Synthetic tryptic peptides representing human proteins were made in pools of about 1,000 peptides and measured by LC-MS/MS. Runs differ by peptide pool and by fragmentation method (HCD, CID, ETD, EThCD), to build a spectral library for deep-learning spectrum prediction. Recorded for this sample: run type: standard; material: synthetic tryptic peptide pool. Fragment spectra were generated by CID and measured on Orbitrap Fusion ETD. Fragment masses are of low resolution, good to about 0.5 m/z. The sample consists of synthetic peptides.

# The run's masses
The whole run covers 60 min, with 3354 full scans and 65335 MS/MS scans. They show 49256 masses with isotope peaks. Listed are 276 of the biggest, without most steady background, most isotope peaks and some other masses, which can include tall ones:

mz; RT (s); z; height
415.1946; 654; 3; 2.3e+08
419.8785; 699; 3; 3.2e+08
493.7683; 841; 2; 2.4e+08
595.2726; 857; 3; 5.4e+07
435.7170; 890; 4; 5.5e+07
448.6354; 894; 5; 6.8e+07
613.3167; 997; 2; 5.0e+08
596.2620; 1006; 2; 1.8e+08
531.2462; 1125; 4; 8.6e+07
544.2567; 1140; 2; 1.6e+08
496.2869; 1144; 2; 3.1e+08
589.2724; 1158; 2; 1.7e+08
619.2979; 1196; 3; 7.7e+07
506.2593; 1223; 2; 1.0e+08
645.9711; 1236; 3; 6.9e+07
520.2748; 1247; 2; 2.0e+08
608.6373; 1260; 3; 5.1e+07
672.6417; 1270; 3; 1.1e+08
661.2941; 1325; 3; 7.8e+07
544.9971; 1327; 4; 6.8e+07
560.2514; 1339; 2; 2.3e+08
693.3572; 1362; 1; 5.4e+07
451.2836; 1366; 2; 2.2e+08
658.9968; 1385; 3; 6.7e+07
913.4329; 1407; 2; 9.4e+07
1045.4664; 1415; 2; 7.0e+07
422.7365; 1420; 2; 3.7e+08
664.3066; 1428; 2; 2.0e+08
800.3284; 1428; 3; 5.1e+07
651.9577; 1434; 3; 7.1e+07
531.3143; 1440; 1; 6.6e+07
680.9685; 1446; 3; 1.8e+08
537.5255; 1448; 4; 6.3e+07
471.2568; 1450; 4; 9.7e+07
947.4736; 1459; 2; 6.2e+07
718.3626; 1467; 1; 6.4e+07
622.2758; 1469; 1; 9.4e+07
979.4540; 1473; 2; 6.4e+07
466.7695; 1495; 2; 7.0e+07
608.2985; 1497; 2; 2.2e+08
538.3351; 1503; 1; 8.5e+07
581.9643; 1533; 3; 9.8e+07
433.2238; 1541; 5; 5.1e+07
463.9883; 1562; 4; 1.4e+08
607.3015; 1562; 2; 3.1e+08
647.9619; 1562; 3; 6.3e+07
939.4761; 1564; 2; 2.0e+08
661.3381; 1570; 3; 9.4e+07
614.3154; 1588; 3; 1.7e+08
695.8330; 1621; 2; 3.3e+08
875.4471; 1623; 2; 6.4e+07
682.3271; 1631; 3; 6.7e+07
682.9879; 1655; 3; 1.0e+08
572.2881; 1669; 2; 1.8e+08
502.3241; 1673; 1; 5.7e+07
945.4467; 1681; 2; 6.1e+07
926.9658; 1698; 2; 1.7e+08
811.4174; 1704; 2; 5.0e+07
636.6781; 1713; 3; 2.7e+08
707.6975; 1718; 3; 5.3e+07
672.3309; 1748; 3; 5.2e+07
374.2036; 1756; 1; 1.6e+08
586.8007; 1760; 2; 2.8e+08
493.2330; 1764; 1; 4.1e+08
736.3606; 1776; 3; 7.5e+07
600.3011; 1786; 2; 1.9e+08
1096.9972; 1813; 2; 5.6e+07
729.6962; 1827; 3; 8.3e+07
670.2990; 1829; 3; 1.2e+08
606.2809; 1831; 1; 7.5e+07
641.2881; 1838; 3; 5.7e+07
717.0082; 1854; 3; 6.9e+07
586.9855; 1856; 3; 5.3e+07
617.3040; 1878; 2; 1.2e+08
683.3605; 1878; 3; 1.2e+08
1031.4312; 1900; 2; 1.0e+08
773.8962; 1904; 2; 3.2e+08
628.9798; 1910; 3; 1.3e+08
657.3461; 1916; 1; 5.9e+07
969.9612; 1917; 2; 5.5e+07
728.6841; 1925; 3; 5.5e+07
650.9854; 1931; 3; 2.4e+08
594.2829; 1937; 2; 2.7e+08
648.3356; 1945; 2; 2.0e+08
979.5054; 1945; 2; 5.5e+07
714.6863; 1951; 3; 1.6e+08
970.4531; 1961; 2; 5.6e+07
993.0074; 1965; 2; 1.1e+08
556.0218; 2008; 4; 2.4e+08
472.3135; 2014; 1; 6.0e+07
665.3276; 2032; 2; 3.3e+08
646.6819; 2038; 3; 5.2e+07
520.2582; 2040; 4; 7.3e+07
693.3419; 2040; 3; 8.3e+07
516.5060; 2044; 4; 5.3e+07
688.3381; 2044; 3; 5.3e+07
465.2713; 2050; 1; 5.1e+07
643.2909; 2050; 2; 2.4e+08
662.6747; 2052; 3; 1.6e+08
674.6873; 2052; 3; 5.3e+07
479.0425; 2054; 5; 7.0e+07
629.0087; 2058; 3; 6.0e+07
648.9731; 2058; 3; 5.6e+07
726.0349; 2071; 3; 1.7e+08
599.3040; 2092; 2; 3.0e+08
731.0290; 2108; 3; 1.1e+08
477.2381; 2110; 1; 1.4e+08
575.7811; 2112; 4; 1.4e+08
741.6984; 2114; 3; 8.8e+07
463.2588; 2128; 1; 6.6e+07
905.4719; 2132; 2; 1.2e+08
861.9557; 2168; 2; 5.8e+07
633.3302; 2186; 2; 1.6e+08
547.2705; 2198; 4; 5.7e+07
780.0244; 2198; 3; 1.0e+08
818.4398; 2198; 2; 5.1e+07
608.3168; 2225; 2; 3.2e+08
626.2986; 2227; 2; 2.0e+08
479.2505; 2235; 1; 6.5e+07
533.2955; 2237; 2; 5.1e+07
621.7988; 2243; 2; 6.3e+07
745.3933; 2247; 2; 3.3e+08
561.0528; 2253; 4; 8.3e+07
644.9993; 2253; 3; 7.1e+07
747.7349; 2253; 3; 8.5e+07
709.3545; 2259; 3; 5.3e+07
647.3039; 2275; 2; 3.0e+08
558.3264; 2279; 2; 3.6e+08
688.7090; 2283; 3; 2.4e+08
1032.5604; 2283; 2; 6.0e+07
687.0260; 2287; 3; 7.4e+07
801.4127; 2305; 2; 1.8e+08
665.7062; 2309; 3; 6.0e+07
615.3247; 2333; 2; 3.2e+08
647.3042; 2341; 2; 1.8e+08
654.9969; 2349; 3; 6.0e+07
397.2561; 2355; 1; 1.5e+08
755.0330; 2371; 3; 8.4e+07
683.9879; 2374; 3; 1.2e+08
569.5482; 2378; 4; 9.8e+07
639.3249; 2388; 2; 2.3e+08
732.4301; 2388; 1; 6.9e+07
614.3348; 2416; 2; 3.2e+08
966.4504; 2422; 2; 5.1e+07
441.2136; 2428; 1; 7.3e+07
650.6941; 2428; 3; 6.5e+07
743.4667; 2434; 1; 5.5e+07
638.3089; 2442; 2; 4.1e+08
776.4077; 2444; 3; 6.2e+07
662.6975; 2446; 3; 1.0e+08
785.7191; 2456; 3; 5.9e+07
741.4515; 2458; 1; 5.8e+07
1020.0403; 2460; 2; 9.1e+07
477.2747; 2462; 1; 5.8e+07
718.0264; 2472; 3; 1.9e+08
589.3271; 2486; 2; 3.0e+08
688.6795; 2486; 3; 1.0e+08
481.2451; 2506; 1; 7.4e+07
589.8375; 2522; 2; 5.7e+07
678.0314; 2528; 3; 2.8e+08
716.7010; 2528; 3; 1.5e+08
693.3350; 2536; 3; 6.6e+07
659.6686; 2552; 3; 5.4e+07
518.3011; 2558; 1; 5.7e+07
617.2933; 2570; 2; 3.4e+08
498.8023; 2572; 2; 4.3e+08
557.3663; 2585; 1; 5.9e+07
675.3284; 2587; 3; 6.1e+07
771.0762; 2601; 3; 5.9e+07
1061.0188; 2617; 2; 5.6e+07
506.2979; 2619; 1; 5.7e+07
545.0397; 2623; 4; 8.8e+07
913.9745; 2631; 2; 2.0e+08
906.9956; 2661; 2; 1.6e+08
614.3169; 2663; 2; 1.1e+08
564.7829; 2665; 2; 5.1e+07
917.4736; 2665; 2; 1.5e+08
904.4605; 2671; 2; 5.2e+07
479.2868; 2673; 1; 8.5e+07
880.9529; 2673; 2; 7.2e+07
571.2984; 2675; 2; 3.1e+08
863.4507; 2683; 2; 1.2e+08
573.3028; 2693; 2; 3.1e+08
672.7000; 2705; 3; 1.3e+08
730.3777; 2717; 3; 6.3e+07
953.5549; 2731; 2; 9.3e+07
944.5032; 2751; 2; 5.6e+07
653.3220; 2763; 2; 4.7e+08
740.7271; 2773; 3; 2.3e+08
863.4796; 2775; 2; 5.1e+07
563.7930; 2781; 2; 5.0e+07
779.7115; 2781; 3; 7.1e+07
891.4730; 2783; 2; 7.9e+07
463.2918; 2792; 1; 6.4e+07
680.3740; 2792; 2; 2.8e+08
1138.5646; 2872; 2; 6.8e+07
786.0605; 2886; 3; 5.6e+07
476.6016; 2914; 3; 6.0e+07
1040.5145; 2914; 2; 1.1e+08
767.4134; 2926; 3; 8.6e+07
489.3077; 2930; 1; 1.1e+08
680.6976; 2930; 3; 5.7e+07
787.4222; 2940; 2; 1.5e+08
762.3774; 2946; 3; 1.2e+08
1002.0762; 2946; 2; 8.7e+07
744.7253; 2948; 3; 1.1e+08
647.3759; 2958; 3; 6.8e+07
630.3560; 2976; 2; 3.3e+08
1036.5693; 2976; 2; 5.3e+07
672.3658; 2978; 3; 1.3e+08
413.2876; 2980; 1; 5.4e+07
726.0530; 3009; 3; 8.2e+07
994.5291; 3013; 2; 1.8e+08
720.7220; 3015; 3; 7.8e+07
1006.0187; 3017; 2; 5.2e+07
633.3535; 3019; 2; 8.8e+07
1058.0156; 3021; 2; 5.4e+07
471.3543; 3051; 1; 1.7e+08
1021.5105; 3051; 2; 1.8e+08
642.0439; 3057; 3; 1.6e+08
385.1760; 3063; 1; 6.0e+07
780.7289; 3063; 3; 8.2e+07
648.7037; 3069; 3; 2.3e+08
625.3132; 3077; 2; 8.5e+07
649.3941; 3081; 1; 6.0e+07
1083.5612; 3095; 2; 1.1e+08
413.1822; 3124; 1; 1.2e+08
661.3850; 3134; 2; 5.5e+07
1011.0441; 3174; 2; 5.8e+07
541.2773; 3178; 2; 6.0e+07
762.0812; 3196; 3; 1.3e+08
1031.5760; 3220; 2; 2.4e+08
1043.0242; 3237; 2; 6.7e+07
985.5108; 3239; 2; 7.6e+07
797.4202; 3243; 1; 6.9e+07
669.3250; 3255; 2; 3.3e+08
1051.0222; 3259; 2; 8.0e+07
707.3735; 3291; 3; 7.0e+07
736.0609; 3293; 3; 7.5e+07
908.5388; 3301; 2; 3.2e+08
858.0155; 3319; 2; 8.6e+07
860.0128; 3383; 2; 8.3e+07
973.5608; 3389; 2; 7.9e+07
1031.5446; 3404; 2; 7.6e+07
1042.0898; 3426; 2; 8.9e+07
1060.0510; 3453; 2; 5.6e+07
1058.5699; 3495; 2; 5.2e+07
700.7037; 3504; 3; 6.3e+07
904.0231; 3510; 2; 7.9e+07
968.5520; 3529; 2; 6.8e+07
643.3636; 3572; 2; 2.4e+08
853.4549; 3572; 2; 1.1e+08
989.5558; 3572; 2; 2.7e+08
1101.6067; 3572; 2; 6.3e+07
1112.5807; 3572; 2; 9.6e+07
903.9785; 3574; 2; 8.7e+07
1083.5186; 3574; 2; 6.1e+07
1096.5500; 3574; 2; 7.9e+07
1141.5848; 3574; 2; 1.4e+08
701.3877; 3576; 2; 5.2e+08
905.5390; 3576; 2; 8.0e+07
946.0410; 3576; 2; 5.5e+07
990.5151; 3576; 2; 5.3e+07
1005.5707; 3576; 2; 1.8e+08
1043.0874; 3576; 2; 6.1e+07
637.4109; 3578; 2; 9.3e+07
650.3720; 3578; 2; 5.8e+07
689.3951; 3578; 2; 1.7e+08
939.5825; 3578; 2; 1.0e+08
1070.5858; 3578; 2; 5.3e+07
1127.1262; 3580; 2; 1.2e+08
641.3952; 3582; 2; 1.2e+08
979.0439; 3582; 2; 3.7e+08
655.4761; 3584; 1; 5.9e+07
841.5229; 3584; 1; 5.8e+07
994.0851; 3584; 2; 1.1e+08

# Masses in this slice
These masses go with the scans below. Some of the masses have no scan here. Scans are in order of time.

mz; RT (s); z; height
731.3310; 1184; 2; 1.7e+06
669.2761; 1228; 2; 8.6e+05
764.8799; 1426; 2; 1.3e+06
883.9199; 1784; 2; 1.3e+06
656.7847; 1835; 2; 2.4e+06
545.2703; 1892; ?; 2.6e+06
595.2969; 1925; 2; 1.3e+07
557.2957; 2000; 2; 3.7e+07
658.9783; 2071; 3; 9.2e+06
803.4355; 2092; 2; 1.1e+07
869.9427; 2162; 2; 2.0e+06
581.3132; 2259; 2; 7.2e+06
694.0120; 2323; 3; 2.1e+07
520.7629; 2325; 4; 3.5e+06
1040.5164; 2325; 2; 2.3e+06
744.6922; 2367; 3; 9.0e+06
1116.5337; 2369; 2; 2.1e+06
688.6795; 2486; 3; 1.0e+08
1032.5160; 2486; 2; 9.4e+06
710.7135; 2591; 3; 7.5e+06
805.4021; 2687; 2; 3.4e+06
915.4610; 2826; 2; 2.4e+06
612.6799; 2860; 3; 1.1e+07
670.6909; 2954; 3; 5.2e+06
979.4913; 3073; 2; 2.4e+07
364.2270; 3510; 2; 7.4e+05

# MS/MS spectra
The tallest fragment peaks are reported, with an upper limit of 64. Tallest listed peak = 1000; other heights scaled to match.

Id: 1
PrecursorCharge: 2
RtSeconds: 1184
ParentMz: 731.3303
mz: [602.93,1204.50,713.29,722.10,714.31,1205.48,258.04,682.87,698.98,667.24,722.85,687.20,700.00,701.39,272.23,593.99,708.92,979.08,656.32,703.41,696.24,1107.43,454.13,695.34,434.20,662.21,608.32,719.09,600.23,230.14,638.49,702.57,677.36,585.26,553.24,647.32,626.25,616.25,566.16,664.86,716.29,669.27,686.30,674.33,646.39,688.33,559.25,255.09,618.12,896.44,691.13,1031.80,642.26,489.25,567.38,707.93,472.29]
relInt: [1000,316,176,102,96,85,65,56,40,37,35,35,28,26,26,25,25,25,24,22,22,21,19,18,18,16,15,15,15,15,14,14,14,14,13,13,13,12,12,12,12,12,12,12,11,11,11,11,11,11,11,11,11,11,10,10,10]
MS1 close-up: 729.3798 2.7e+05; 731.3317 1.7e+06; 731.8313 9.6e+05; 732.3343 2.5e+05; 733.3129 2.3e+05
Peak identities:
1107.43: y11
1204.50: y12
602.93: y12++
682.87: y13++
258.04: b2
722.10: precursor-H2O++
1205.48: y12 isotope
First choice: PC(cam)PPNSFSSAGGQR [85%]

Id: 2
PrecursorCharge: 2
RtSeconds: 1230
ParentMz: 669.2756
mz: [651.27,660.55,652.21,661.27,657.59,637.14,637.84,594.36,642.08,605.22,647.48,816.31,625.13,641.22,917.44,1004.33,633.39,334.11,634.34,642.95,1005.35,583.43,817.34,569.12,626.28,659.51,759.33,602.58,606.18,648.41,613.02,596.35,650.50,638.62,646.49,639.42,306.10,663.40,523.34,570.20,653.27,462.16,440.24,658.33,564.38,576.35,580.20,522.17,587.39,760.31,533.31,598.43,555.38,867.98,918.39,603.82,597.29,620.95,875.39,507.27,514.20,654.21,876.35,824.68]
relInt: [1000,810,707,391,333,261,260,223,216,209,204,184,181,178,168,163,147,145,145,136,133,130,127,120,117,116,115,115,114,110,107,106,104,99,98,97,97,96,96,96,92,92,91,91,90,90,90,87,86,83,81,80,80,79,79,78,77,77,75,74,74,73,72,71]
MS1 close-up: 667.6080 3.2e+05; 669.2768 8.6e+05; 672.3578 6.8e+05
Peak identities:
462.16: y4
533.31: y5
759.33: y7
816.31: y8
917.44: y9
1004.33: y10
334.11: b2
522.17: b4
658.33: b6-H2O
306.10: y3 or a2
660.55: precursor-H2O++
918.39: y9 isotope
First choice: M(ox)WSTGPEARDGD [95%]

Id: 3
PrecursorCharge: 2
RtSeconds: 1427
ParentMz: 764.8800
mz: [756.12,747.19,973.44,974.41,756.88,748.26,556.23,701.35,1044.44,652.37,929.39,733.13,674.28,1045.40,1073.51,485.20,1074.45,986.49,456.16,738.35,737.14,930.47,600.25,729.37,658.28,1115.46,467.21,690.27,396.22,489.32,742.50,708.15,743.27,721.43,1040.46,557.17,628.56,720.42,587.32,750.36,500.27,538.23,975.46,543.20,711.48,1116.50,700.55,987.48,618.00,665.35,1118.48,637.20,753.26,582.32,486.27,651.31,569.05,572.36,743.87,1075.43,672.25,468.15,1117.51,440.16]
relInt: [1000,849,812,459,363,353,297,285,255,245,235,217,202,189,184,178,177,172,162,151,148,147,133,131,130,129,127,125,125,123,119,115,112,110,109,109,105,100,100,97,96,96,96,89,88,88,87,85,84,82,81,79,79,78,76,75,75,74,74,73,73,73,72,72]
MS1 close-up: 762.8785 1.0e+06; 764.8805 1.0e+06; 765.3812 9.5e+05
Peak identities:
489.32: y4
973.44: y8
1044.44: y9
1115.46: y10
700.55: y14++
485.20: b6
556.23: b7
1040.46: b11
396.22: b5-H2O
467.21: b6-H2O
538.23: b7-H2O
756.12: precursor-H2O++
486.27: b6 isotope
557.17: b7 isotope
974.41: y8 isotope
1045.40: y9 isotope
1116.50: y10 isotope
First choice: EAAAAAAPC(cam)NISVQR [90%]

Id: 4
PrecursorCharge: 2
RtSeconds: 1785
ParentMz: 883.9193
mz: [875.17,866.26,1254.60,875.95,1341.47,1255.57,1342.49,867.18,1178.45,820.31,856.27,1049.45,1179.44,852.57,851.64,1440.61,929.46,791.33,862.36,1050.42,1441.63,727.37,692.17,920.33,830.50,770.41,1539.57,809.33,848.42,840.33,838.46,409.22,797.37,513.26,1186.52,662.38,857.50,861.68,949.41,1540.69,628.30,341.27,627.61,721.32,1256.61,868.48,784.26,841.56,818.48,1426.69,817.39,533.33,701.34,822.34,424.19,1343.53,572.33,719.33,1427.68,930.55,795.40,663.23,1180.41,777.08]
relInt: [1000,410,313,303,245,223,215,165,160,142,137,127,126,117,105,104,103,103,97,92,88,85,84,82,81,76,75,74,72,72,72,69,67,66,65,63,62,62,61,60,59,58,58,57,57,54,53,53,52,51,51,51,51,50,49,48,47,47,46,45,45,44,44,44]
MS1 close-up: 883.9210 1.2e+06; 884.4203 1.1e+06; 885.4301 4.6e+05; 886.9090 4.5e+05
Peak identities:
533.33: y5
662.38: y6
791.33: y7
920.33: y8
1049.45: y9
1178.45: y10
1341.47: y11
1440.61: y12
1539.57: y13
770.41: y13++
820.31: y14++
409.22: b4-NH3
572.33: b5-NH3
701.34: b6-NH3
875.17: precursor-H2O++
1050.42: y9 isotope
1179.44: y10 isotope
1342.49: y11 isotope
1441.63: y12 isotope
1540.69: y13 isotope
First choice: QVVVYEEEEEDGTLK [99%]

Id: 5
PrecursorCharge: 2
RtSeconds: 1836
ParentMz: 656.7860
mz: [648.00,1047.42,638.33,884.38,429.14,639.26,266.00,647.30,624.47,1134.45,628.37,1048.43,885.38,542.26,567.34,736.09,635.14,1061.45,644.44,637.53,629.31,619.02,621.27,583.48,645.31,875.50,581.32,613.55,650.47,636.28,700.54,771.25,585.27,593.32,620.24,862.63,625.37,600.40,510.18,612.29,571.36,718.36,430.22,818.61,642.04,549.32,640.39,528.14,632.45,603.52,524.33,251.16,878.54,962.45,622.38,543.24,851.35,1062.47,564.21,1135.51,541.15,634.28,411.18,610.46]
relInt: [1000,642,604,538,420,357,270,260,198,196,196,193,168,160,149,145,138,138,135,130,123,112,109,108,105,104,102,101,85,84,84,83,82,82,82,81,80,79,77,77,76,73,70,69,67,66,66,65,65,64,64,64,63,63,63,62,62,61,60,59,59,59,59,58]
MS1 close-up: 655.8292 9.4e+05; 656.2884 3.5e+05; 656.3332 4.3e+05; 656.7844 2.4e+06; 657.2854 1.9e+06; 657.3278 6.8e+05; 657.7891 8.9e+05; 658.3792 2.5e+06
Peak identities:
266.00: y2
771.25: y6
884.38: y7
1047.42: b8
1134.45: b9
638.33: b5-H2O
429.14: y3 or b3
542.26: b4 or y4
648.00: precursor-H2O++
885.38: y7 isotope
1048.43: b8 isotope
1135.51: b9 isotope
First choice: HYQINDIYSC(cam) [99%]

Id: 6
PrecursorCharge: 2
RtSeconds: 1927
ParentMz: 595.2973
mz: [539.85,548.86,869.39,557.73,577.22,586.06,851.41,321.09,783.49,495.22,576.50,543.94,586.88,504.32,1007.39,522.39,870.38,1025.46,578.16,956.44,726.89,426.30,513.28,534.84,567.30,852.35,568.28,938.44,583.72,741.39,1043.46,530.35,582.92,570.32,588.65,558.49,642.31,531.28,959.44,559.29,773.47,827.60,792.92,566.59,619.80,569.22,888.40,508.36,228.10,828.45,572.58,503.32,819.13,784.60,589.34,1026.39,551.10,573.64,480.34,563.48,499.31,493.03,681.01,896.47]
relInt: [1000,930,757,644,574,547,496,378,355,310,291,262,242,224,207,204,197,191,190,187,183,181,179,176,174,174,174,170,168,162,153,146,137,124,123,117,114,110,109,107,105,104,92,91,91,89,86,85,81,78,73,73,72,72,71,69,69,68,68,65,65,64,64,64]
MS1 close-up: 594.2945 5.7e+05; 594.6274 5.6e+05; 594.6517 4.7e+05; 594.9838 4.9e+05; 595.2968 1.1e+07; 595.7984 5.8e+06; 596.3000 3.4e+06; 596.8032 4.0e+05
Peak identities:
321.09: y4
642.31: y7
741.39: y8
888.40: y9
959.44: y10
480.34: y10++
869.39: b8
956.44: b9
1043.46: b10
557.73: b11++
530.35: b5-H2O
851.41: b8-H2O
938.44: b9-H2O
1025.46: b10-H2O
586.06: precursor-H2O++
852.35: b8-H2O isotope
870.38: b8 isotope
1026.39: b10-H2O isotope
First choice: ETAFVHAISSAG [99%]

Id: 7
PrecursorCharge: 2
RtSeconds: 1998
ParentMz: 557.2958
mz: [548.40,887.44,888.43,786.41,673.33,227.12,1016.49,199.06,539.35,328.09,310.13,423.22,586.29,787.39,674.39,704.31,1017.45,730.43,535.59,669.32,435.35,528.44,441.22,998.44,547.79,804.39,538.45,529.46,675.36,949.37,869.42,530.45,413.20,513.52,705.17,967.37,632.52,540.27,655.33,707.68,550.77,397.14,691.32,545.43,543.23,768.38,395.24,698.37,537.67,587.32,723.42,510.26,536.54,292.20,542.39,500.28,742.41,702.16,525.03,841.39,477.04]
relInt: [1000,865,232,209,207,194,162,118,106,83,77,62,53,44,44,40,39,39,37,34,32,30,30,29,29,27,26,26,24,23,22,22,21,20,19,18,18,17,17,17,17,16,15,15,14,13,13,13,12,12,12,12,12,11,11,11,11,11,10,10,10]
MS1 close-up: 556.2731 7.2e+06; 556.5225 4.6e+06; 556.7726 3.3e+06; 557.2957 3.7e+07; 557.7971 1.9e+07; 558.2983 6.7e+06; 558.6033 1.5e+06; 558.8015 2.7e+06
Peak identities:
586.29: y4
673.33: y5
786.41: y6
887.44: y7
1016.49: y8
227.12: b2
328.09: b3
441.22: b4
804.39: b7
869.42: y7-H2O
998.44: y8-H2O
949.37: b8-H2O
199.06: a2
413.20: a4
548.40: precursor-H2O++
587.32: y4 isotope
674.39: y5 isotope
888.43: y7 isotope
1017.45: y8 isotope
First choice: PETLSYLYK [99%]

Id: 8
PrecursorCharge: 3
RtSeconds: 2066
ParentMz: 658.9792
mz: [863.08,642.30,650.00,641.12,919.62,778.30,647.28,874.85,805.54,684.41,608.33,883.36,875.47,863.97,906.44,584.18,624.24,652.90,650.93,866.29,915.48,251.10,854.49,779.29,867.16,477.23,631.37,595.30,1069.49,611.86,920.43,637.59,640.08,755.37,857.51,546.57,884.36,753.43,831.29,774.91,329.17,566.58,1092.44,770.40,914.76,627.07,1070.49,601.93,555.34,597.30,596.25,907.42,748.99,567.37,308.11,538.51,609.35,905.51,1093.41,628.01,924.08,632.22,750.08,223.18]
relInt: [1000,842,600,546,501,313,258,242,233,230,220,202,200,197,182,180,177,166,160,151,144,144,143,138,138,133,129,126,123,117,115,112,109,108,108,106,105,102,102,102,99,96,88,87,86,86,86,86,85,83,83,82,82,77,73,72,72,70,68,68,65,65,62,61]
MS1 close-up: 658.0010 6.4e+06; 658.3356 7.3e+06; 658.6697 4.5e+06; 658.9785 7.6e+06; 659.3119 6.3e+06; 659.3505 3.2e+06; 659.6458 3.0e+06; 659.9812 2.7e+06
Peak identities:
477.23: y4
778.30: y7
906.44: y8
1092.44: y9
684.41: y11++
748.99: y12++
805.54: y13++
863.08: y14++
251.10: b2
608.33: b5
755.37: b6
883.36: b7
1069.49: b8
857.51: b14++
223.18: a2
609.35: b5 isotope
779.29: y7 isotope
884.36: b7 isotope
907.42: y8 isotope
1070.49: b8 isotope
1093.41: y9 isotope
First choice: LHDLEFQWKDGETNDK [99%]

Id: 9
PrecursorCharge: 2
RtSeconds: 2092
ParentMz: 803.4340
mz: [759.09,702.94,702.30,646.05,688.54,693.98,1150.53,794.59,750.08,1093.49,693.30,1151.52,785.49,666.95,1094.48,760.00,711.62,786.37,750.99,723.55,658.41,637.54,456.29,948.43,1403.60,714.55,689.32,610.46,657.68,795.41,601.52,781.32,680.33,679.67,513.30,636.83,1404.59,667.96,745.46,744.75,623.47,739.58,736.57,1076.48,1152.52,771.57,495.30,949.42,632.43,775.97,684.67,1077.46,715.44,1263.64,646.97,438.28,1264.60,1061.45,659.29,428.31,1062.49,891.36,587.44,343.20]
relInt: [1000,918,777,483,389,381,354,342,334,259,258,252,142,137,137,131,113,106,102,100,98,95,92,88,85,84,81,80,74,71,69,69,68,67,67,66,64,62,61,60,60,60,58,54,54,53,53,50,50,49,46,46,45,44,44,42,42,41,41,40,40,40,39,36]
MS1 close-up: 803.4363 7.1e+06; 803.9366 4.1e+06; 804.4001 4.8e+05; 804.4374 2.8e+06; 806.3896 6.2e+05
Peak identities:
781.32: y7
1093.49: y10
1150.53: y11
1263.64: y12
632.43: y12++
711.62: y14++
343.20: b4
456.29: b5
513.30: b6
610.46: b7
646.05: b13++
1403.60: b14
759.09: b15++
891.36: y8-H2O
1076.48: y10-NH3
438.28: b5-H2O
495.30: b6-H2O
428.31: a5
702.30: b14++ or y14-H2O++
794.59: precursor-H2O++
1077.46: y10-NH3 isotope
1094.48: y10 isotope
1151.52: y11 isotope
1264.60: y12 isotope
First choice: LASALGPSQEQHAILA [99%]

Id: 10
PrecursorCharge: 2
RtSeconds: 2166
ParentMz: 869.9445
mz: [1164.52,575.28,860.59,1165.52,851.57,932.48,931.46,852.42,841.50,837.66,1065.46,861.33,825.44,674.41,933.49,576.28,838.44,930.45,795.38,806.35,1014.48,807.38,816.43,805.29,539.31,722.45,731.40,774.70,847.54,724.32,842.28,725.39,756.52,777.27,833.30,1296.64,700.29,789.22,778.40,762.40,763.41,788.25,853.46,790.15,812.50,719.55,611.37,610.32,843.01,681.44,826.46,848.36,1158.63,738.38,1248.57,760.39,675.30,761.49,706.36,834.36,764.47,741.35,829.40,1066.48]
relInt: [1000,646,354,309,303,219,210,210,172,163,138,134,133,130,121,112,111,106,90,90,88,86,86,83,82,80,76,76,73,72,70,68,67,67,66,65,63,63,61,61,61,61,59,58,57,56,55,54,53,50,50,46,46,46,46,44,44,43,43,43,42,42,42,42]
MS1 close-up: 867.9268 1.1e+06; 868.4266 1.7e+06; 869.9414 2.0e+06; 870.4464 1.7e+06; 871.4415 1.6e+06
Peak identities:
575.28: y6
674.41: y7
1014.48: y11
1065.46: b10
1164.52: b11
825.44: b16++
795.38: b7-NH3
860.59: precursor-H2O++
576.28: y6 isotope
675.30: y7 isotope
1066.48: b10 isotope
1165.52: b11 isotope
First choice: SVHQIC(cam)SGPVVPSLSTA [99%]

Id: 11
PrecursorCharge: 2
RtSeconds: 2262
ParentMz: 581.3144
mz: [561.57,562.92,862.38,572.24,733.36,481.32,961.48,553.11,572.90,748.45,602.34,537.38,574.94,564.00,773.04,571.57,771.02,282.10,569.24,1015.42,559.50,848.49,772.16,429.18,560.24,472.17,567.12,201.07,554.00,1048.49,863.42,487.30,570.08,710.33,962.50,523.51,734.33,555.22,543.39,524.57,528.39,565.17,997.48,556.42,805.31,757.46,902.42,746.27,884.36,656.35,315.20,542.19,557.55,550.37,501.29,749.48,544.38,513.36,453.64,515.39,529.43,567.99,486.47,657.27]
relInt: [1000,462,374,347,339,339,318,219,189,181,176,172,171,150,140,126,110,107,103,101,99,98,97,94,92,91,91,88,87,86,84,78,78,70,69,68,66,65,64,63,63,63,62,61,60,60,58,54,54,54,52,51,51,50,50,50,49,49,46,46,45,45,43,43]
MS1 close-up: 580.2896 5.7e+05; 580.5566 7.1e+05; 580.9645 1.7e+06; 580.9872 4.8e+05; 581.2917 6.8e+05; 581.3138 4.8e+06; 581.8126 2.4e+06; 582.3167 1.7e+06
Peak identities:
487.30: y4
602.34: y5
733.36: y6
862.38: y7
961.48: y8
481.32: y8++
1048.49: y9
201.07: b2
429.18: b4
560.24: b5
902.42: b8
1015.42: b9
472.17: y8-H2O++
282.10: b3-H2O
542.19: b5-H2O
884.36: b8-H2O
997.48: b9-H2O
572.24: precursor-H2O++
734.33: y6 isotope
863.42: y7 isotope
962.50: y8 isotope
First choice: LSVEMDQVLK [99%]

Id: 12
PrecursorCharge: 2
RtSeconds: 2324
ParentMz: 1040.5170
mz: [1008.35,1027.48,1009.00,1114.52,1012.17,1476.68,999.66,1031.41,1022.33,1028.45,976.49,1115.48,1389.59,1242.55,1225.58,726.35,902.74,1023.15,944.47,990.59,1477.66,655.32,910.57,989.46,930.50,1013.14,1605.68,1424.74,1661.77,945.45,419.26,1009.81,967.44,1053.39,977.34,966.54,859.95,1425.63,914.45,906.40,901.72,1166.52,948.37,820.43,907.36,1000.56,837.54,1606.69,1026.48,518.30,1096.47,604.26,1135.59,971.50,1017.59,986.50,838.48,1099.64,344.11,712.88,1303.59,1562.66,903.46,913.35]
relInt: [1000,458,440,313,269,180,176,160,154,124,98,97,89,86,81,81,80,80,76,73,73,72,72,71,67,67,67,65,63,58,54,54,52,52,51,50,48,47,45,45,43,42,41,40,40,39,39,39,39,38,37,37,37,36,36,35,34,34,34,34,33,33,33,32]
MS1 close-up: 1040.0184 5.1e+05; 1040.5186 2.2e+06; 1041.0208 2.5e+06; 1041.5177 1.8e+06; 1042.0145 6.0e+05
Peak identities:
419.26: y4
518.30: y5
655.32: y6
726.35: y7
930.50: y9
1027.48: y10
1114.52: y11
1242.55: y12
1389.59: y13
1476.68: y14
1605.68: y15
859.95: y16++
910.57: y17++
604.26: b5
966.54: b8
1053.39: b9
1425.63: b13
1562.66: b14
1661.77: b15
913.35: y9-NH3
1096.47: y11-H2O
1225.58: y12-NH3
344.11: b3-H2O
820.43: b7-H2O
948.37: b8-H2O
1031.41: precursor-H2O++
1028.45: y10 isotope
1115.48: y11 isotope
1477.66: y14 isotope
1606.69: y15 isotope
First choice: M(ox)LTLESFQSPGFAHVSGQK [99%]

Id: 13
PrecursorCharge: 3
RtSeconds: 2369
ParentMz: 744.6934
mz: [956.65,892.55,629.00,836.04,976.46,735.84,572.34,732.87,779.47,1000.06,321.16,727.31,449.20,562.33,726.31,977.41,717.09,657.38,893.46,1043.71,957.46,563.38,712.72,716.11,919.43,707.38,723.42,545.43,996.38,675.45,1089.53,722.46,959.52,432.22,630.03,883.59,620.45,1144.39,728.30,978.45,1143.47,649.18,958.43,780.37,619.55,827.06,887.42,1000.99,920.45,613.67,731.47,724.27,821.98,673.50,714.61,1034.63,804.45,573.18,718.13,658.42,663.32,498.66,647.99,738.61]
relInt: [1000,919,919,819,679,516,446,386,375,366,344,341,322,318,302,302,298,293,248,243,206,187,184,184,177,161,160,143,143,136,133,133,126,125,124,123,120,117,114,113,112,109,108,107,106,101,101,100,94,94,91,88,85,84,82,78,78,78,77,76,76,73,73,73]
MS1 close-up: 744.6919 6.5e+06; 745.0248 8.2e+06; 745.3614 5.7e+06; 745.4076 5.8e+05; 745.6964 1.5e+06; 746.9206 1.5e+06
Peak identities:
321.16: y3
449.20: y4
562.33: y5
675.45: y6
804.45: y7
919.43: y8
976.46: y9
1089.53: y10
545.43: y10++
707.38: b6
996.38: b8
498.66: b8++
1143.47: b9
572.34: b9++
629.00: b10++
779.47: b13++
836.04: b14++
892.55: b15++
956.65: b16++
1000.06: b17++
1043.71: b18++
432.22: y4-NH3
883.59: b15-H2O++
1034.63: b18-H2O++
657.38: b11++ or y6-H2O
738.61: precursor-H2O+++
920.45: y8 isotope
977.41: y9 isotope
First choice: HAELQQC(cam)EFLGDEILQSSK [99%]

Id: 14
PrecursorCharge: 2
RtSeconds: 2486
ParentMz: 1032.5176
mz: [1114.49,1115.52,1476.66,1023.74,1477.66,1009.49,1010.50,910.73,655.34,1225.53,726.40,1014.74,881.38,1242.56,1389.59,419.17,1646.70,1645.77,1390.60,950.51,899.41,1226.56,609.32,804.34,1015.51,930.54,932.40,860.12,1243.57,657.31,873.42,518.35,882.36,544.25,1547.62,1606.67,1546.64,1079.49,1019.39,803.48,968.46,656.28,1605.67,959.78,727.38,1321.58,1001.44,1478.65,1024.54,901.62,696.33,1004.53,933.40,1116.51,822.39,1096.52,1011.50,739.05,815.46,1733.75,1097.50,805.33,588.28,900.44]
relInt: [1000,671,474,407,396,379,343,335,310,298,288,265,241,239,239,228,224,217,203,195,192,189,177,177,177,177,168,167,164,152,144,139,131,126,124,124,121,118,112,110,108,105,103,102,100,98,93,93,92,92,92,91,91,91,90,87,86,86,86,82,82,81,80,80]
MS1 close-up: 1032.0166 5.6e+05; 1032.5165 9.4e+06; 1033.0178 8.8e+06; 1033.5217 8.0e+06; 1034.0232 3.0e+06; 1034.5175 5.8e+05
Relative to scan 12, this peptide measures about 16.00 Da lighter. Shared peaks include that scan's y9, y11, y12, y13, y14, y15, y16++ and y17++. Shifted by that mass: scan 12's b5 to 588.28, b8 to 950.51, b14 to 1546.64, b15 to 1645.77.
Peak identities:
419.17: y4
518.35: y5
655.34: y6
726.40: y7
873.42: y8
930.54: y9
1114.49: y11
1242.56: y12
1389.59: y13
1476.66: y14
739.05: y14++
1605.67: y15
803.48: y15++
860.12: y16++
910.73: y17++
588.28: b5
822.39: b7
950.51: b8
1546.64: b14
1645.77: b15
1096.52: y11-H2O
1225.53: y12-NH3
657.31: b6-H2O
804.34: b7-H2O
932.40: b8-H2O
1019.39: b9-H2O
1321.58: b12-NH3
1009.49: a9 or y10-H2O
1023.74: precursor-H2O++
656.28: y6 isotope
727.38: y7 isotope
805.33: b7-H2O isotope
1115.52: y11 isotope
1226.56: y12-NH3 isotope
1243.57: y12 isotope
1390.60: y13 isotope
1477.66: y14 isotope
1547.62: b14 isotope
1606.67: y15 isotope
1646.70: b15 isotope
First choice: MLTLESFQSPGFAHVSGQK [99%]

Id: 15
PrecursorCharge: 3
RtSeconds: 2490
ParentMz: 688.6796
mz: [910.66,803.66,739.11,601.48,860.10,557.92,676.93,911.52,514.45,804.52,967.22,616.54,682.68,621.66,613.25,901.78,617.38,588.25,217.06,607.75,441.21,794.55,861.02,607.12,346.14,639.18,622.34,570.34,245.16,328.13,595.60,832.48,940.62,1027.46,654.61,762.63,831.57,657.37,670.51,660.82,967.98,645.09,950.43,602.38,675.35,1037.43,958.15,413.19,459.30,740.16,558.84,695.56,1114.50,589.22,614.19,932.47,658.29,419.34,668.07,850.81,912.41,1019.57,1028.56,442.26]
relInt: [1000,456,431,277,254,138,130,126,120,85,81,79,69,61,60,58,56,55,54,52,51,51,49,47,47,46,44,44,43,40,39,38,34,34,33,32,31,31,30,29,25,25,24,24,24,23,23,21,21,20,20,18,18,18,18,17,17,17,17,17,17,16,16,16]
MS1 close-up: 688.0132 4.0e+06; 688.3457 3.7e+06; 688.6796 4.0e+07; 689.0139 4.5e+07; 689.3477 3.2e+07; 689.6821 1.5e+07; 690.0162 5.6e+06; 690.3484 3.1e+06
Same neutral mass as scan 14, at another charge and at about the same time. The peaks in common include scan 14's b5, b8, y11, y14++, y15++, y16++ and y17++.
Peak identities:
1027.46: y10
514.45: y10++
1114.50: y11
557.92: y11++
739.11: y14++
803.66: y15++
860.10: y16++
910.66: y17++
967.22: y18++
245.16: b2
346.14: b3
459.30: b4
588.25: b5
675.35: b6
950.43: b8
1037.43: b9
601.48: y17-H2O+++
441.21: b4-H2O
570.34: b5-H2O
657.37: b6-H2O
217.06: a2
442.26: b4-H2O isotope
589.22: b5 isotope
658.29: b6-H2O isotope
1028.56: y10 isotope
First choice: MLTLESFQSPGFAHVSGQK [99%]

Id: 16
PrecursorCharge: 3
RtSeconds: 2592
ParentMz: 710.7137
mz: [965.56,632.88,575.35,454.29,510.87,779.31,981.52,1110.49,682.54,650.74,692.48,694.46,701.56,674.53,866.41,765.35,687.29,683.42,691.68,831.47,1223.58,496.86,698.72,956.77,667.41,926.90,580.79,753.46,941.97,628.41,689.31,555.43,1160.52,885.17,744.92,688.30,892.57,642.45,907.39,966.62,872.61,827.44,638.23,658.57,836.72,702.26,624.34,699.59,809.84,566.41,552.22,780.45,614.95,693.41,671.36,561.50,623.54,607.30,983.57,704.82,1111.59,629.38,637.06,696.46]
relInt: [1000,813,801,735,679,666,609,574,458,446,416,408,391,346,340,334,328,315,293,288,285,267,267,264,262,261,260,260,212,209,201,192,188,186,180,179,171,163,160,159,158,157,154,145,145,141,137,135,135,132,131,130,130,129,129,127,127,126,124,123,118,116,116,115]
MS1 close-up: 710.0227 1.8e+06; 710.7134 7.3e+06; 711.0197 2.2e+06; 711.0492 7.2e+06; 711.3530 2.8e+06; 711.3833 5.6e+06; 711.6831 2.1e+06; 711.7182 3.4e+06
Peak identities:
607.30: y5
694.46: y6
765.35: y7
866.41: y8
981.52: y9
1110.49: y10
1223.58: y11
744.92: y13++
872.61: y15++
965.56: y17++
779.31: b7
907.39: b8
454.29: b8++
510.87: b9++
575.35: b10++
632.88: b11++
892.57: b16++
566.41: b10-H2O++
753.46: b14-H2O++
809.84: b15-H2O++
926.90: b17-H2O++
983.57: b18-H2O++
704.82: precursor-H2O+++
780.45: b7 isotope
1111.59: y10 isotope
First choice: SLGERVHQLEDTASIFSLK [99%]

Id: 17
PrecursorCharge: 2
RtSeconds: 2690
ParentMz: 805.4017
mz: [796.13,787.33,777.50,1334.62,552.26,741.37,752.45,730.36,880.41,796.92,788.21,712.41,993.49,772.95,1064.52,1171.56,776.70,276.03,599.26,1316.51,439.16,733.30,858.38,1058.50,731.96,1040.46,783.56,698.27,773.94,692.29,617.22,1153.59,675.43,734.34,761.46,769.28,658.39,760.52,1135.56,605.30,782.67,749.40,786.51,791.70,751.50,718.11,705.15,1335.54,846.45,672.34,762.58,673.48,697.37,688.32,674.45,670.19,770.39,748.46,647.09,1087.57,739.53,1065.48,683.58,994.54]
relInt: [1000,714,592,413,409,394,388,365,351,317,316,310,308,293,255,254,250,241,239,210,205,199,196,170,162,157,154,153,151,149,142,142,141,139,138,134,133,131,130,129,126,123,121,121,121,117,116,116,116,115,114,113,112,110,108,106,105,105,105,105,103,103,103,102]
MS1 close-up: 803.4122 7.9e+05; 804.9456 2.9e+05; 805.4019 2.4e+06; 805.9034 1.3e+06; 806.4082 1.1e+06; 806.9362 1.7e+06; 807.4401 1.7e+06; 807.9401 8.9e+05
Peak identities:
276.03: y2
439.16: y3
552.26: y4
752.45: y6
880.41: y7
993.49: y8
1064.52: y9
1135.56: y10
683.58: y12++
741.37: y13++
617.22: b6
730.36: b7
858.38: b8
1058.50: b10
1171.56: b11
1334.62: b12
599.26: b6-H2O
1040.46: b10-H2O
1153.59: b11-H2O
1316.51: b12-H2O
731.96: b13++ or y13-H2O++
796.13: precursor-H2O++
994.54: y8 isotope
1065.48: y9 isotope
1335.54: b12 isotope
First choice: EDTEAAIQSILYKE [99%]

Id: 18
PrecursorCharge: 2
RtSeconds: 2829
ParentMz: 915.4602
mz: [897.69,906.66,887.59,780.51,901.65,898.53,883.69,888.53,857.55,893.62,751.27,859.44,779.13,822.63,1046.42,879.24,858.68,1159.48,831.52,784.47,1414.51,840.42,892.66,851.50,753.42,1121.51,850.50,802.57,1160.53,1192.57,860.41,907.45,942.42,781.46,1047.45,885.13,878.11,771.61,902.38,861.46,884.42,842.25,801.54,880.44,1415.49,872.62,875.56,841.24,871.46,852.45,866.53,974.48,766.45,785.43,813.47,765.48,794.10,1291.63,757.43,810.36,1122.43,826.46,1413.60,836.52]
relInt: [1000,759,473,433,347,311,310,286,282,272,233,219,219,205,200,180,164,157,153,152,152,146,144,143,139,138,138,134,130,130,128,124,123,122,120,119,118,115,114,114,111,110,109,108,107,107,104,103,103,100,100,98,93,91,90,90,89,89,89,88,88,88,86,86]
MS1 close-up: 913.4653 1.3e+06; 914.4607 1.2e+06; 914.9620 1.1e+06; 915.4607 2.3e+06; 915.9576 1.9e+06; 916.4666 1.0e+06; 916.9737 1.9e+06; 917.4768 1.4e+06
Peak identities: none made
First choice: no reliable match

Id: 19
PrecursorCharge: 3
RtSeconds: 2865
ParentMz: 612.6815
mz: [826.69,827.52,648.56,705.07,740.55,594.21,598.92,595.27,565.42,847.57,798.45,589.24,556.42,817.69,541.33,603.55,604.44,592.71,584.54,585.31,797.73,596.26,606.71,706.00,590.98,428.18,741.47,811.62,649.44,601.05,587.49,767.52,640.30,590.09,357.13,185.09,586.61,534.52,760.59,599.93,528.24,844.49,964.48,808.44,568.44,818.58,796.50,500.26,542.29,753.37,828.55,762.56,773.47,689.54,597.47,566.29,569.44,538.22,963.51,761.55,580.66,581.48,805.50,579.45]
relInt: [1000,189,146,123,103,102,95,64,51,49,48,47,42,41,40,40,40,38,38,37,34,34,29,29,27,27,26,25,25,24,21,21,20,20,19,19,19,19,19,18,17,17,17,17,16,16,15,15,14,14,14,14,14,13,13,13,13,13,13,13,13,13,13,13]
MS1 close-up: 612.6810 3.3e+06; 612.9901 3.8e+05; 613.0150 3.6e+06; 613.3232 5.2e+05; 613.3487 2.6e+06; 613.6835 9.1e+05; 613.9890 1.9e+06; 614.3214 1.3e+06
Peak identities: none made
First choice: unidentified

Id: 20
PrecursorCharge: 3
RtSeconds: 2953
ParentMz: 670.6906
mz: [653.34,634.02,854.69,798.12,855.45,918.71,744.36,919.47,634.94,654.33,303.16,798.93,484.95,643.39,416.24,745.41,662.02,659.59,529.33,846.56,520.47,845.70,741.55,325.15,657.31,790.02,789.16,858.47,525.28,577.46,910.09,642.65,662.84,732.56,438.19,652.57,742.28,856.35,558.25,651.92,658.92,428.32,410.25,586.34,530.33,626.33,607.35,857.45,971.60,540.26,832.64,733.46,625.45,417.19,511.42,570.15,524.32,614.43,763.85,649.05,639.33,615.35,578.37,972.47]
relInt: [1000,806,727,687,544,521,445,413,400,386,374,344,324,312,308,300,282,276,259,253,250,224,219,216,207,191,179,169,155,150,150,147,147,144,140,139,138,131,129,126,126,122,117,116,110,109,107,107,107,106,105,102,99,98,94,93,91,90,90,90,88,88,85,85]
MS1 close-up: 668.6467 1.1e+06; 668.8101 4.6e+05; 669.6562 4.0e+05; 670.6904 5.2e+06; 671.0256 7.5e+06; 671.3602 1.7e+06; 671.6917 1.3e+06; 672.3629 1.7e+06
Peak identities:
303.16: y2
416.24: y3
529.33: y4
657.31: y5
744.36: y6
857.45: y7
971.60: y8
846.56: y15++
570.15: b5
742.28: b7
428.32: b8++
484.95: b9++
520.47: b10++
577.46: b11++
634.02: b12++
741.55: b14++
798.12: b15++
854.69: b16++
918.71: b17++
639.33: y5-H2O
417.19: y3 isotope
530.33: y4 isotope
First choice: C(cam)SANHTALIANLSQILQR [99%]

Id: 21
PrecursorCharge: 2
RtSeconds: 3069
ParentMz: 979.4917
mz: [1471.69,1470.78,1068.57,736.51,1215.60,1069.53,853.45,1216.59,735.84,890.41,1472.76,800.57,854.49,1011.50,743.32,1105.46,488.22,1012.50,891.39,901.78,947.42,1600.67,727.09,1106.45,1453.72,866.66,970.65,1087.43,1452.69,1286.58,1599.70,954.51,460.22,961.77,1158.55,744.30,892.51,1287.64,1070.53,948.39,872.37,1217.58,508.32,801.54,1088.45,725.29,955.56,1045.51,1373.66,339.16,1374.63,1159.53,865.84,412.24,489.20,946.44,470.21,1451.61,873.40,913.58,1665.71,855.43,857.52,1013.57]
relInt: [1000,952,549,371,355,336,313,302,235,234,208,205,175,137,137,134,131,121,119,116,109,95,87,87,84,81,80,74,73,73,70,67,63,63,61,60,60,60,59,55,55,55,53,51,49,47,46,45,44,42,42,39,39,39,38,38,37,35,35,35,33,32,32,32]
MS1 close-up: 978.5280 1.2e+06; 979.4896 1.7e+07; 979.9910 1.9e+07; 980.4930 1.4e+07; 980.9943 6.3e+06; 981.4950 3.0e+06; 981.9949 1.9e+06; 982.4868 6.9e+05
Peak identities:
508.32: y4
853.45: y7
954.51: y8
1011.50: y9
1068.57: y10
1215.60: y11
1373.66: y13
1470.78: y14
735.84: y14++
1599.70: y15
800.57: y15++
865.84: y16++
901.78: y17++
488.22: b5
743.32: b8
890.41: b9
947.42: b10
1105.46: b12
1452.69: y14-H2O
1453.72: y14-NH3
727.09: y14-H2O++
470.21: b5-H2O
725.29: b8-H2O
872.37: b9-H2O
1087.43: b12-H2O
460.22: a5
970.65: precursor-H2O++
489.20: b5 isotope
744.30: b8 isotope
854.49: y7 isotope
891.39: b9 isotope
948.39: b10 isotope
955.56: y8 isotope
1069.53: y10 isotope
1088.45: b12-H2O isotope
1106.45: b12 isotope
1216.59: y11 isotope
1374.63: y13 isotope
1471.69: y14 isotope
First choice: GVAMEPSAFGGTPTFTLFK [99%]

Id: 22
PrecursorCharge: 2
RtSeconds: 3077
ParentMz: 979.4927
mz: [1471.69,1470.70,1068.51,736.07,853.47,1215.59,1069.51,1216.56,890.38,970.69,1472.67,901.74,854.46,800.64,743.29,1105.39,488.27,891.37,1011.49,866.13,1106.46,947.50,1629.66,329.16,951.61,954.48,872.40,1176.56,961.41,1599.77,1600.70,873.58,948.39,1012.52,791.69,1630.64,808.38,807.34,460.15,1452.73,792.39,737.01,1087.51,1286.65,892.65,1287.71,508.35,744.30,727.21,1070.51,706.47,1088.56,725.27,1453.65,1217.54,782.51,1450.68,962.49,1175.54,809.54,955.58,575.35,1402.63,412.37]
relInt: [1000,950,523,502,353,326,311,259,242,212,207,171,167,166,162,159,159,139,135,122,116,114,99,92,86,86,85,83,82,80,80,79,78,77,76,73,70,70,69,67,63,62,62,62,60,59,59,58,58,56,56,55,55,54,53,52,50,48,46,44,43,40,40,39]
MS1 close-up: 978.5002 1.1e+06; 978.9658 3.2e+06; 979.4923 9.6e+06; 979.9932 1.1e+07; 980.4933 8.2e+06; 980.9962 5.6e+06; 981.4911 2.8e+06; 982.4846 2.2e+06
The same precursor as scan 21 and at about the same time. The peaks in common include scan 21's y10, y11, y14, y14++, y15, y15++, y16++ and y17++.
Peak identities:
508.35: y4
853.47: y7
954.48: y8
1011.49: y9
1068.51: y10
1215.59: y11
1286.65: y12
1470.70: y14
736.07: y14++
1599.77: y15
800.64: y15++
866.13: y16++
901.74: y17++
488.27: b5
743.29: b8
890.38: b9
947.50: b10
1105.39: b12
1450.68: b15
1452.73: y14-H2O
725.27: b8-H2O
872.40: b9-H2O
1087.51: b12-H2O
460.15: a5
970.69: precursor-H2O++
744.30: b8 isotope
854.46: y7 isotope
891.37: b9 isotope
948.39: b10 isotope
955.58: y8 isotope
1012.52: y9 isotope
1069.51: y10 isotope
1106.46: b12 isotope
1216.56: y11 isotope
1287.71: y12 isotope
1471.69: y14 isotope
1600.70: y15 isotope
First choice: GVAMEPSAFGGTPTFTLFK [99%]

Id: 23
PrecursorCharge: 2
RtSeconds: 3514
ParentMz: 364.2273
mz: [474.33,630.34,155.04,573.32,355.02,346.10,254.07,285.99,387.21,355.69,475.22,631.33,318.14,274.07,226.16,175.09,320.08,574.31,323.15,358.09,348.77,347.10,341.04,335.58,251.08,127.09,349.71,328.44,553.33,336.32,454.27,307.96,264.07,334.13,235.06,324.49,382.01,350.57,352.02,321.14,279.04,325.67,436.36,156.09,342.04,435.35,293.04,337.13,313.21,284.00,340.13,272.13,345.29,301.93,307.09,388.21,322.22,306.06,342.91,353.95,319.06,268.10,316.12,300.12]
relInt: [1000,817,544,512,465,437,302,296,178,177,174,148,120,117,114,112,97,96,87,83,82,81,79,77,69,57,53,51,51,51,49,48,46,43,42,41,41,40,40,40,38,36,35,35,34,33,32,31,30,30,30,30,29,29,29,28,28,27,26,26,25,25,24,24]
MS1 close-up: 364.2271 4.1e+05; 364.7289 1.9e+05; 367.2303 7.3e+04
Peak identities:
175.09: y1
274.07: y2
387.21: y3
474.33: y4
573.32: y5
630.34: y6
155.04: b2
254.07: b3
341.04: b4
454.27: b5
553.33: b6
323.15: b4-H2O
127.09: a2
226.16: a3
355.02: precursor-H2O++
388.21: y3 isotope
475.22: y4 isotope
574.31: y5 isotope
631.33: y6 isotope
First choice: PGVSLVR [99%]

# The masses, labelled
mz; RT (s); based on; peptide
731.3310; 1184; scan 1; PC(cam)PPNSFSSAGGQR
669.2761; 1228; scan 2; M(ox)WSTGPEARDGD
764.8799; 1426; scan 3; EAAAAAAPC(cam)NISVQR
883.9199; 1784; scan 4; QVVVYEEEEEDGTLK
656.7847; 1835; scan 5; HYQINDIYSC(cam)
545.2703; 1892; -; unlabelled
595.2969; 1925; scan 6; ETAFVHAISSAG
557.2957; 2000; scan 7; PETLSYLYK
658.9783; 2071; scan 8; LHDLEFQWKDGETNDK
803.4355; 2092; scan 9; LASALGPSQEQHAILA
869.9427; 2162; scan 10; SVHQIC(cam)SGPVVPSLSTA
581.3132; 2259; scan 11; LSVEMDQVLK
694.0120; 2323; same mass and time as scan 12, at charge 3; M(ox)LTLESFQSPGFAHVSGQK
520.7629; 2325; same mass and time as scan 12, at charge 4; M(ox)LTLESFQSPGFAHVSGQK
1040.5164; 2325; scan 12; M(ox)LTLESFQSPGFAHVSGQK
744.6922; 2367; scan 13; HAELQQC(cam)EFLGDEILQSSK
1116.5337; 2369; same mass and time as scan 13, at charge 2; HAELQQC(cam)EFLGDEILQSSK
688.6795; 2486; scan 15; MLTLESFQSPGFAHVSGQK
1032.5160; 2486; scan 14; MLTLESFQSPGFAHVSGQK
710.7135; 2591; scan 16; SLGERVHQLEDTASIFSLK
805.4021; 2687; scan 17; EDTEAAIQSILYKE
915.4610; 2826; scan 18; unlabelled
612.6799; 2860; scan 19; unlabelled
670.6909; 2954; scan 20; C(cam)SANHTALIANLSQILQR
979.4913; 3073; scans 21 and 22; GVAMEPSAFGGTPTFTLFK
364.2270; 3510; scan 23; PGVSLVR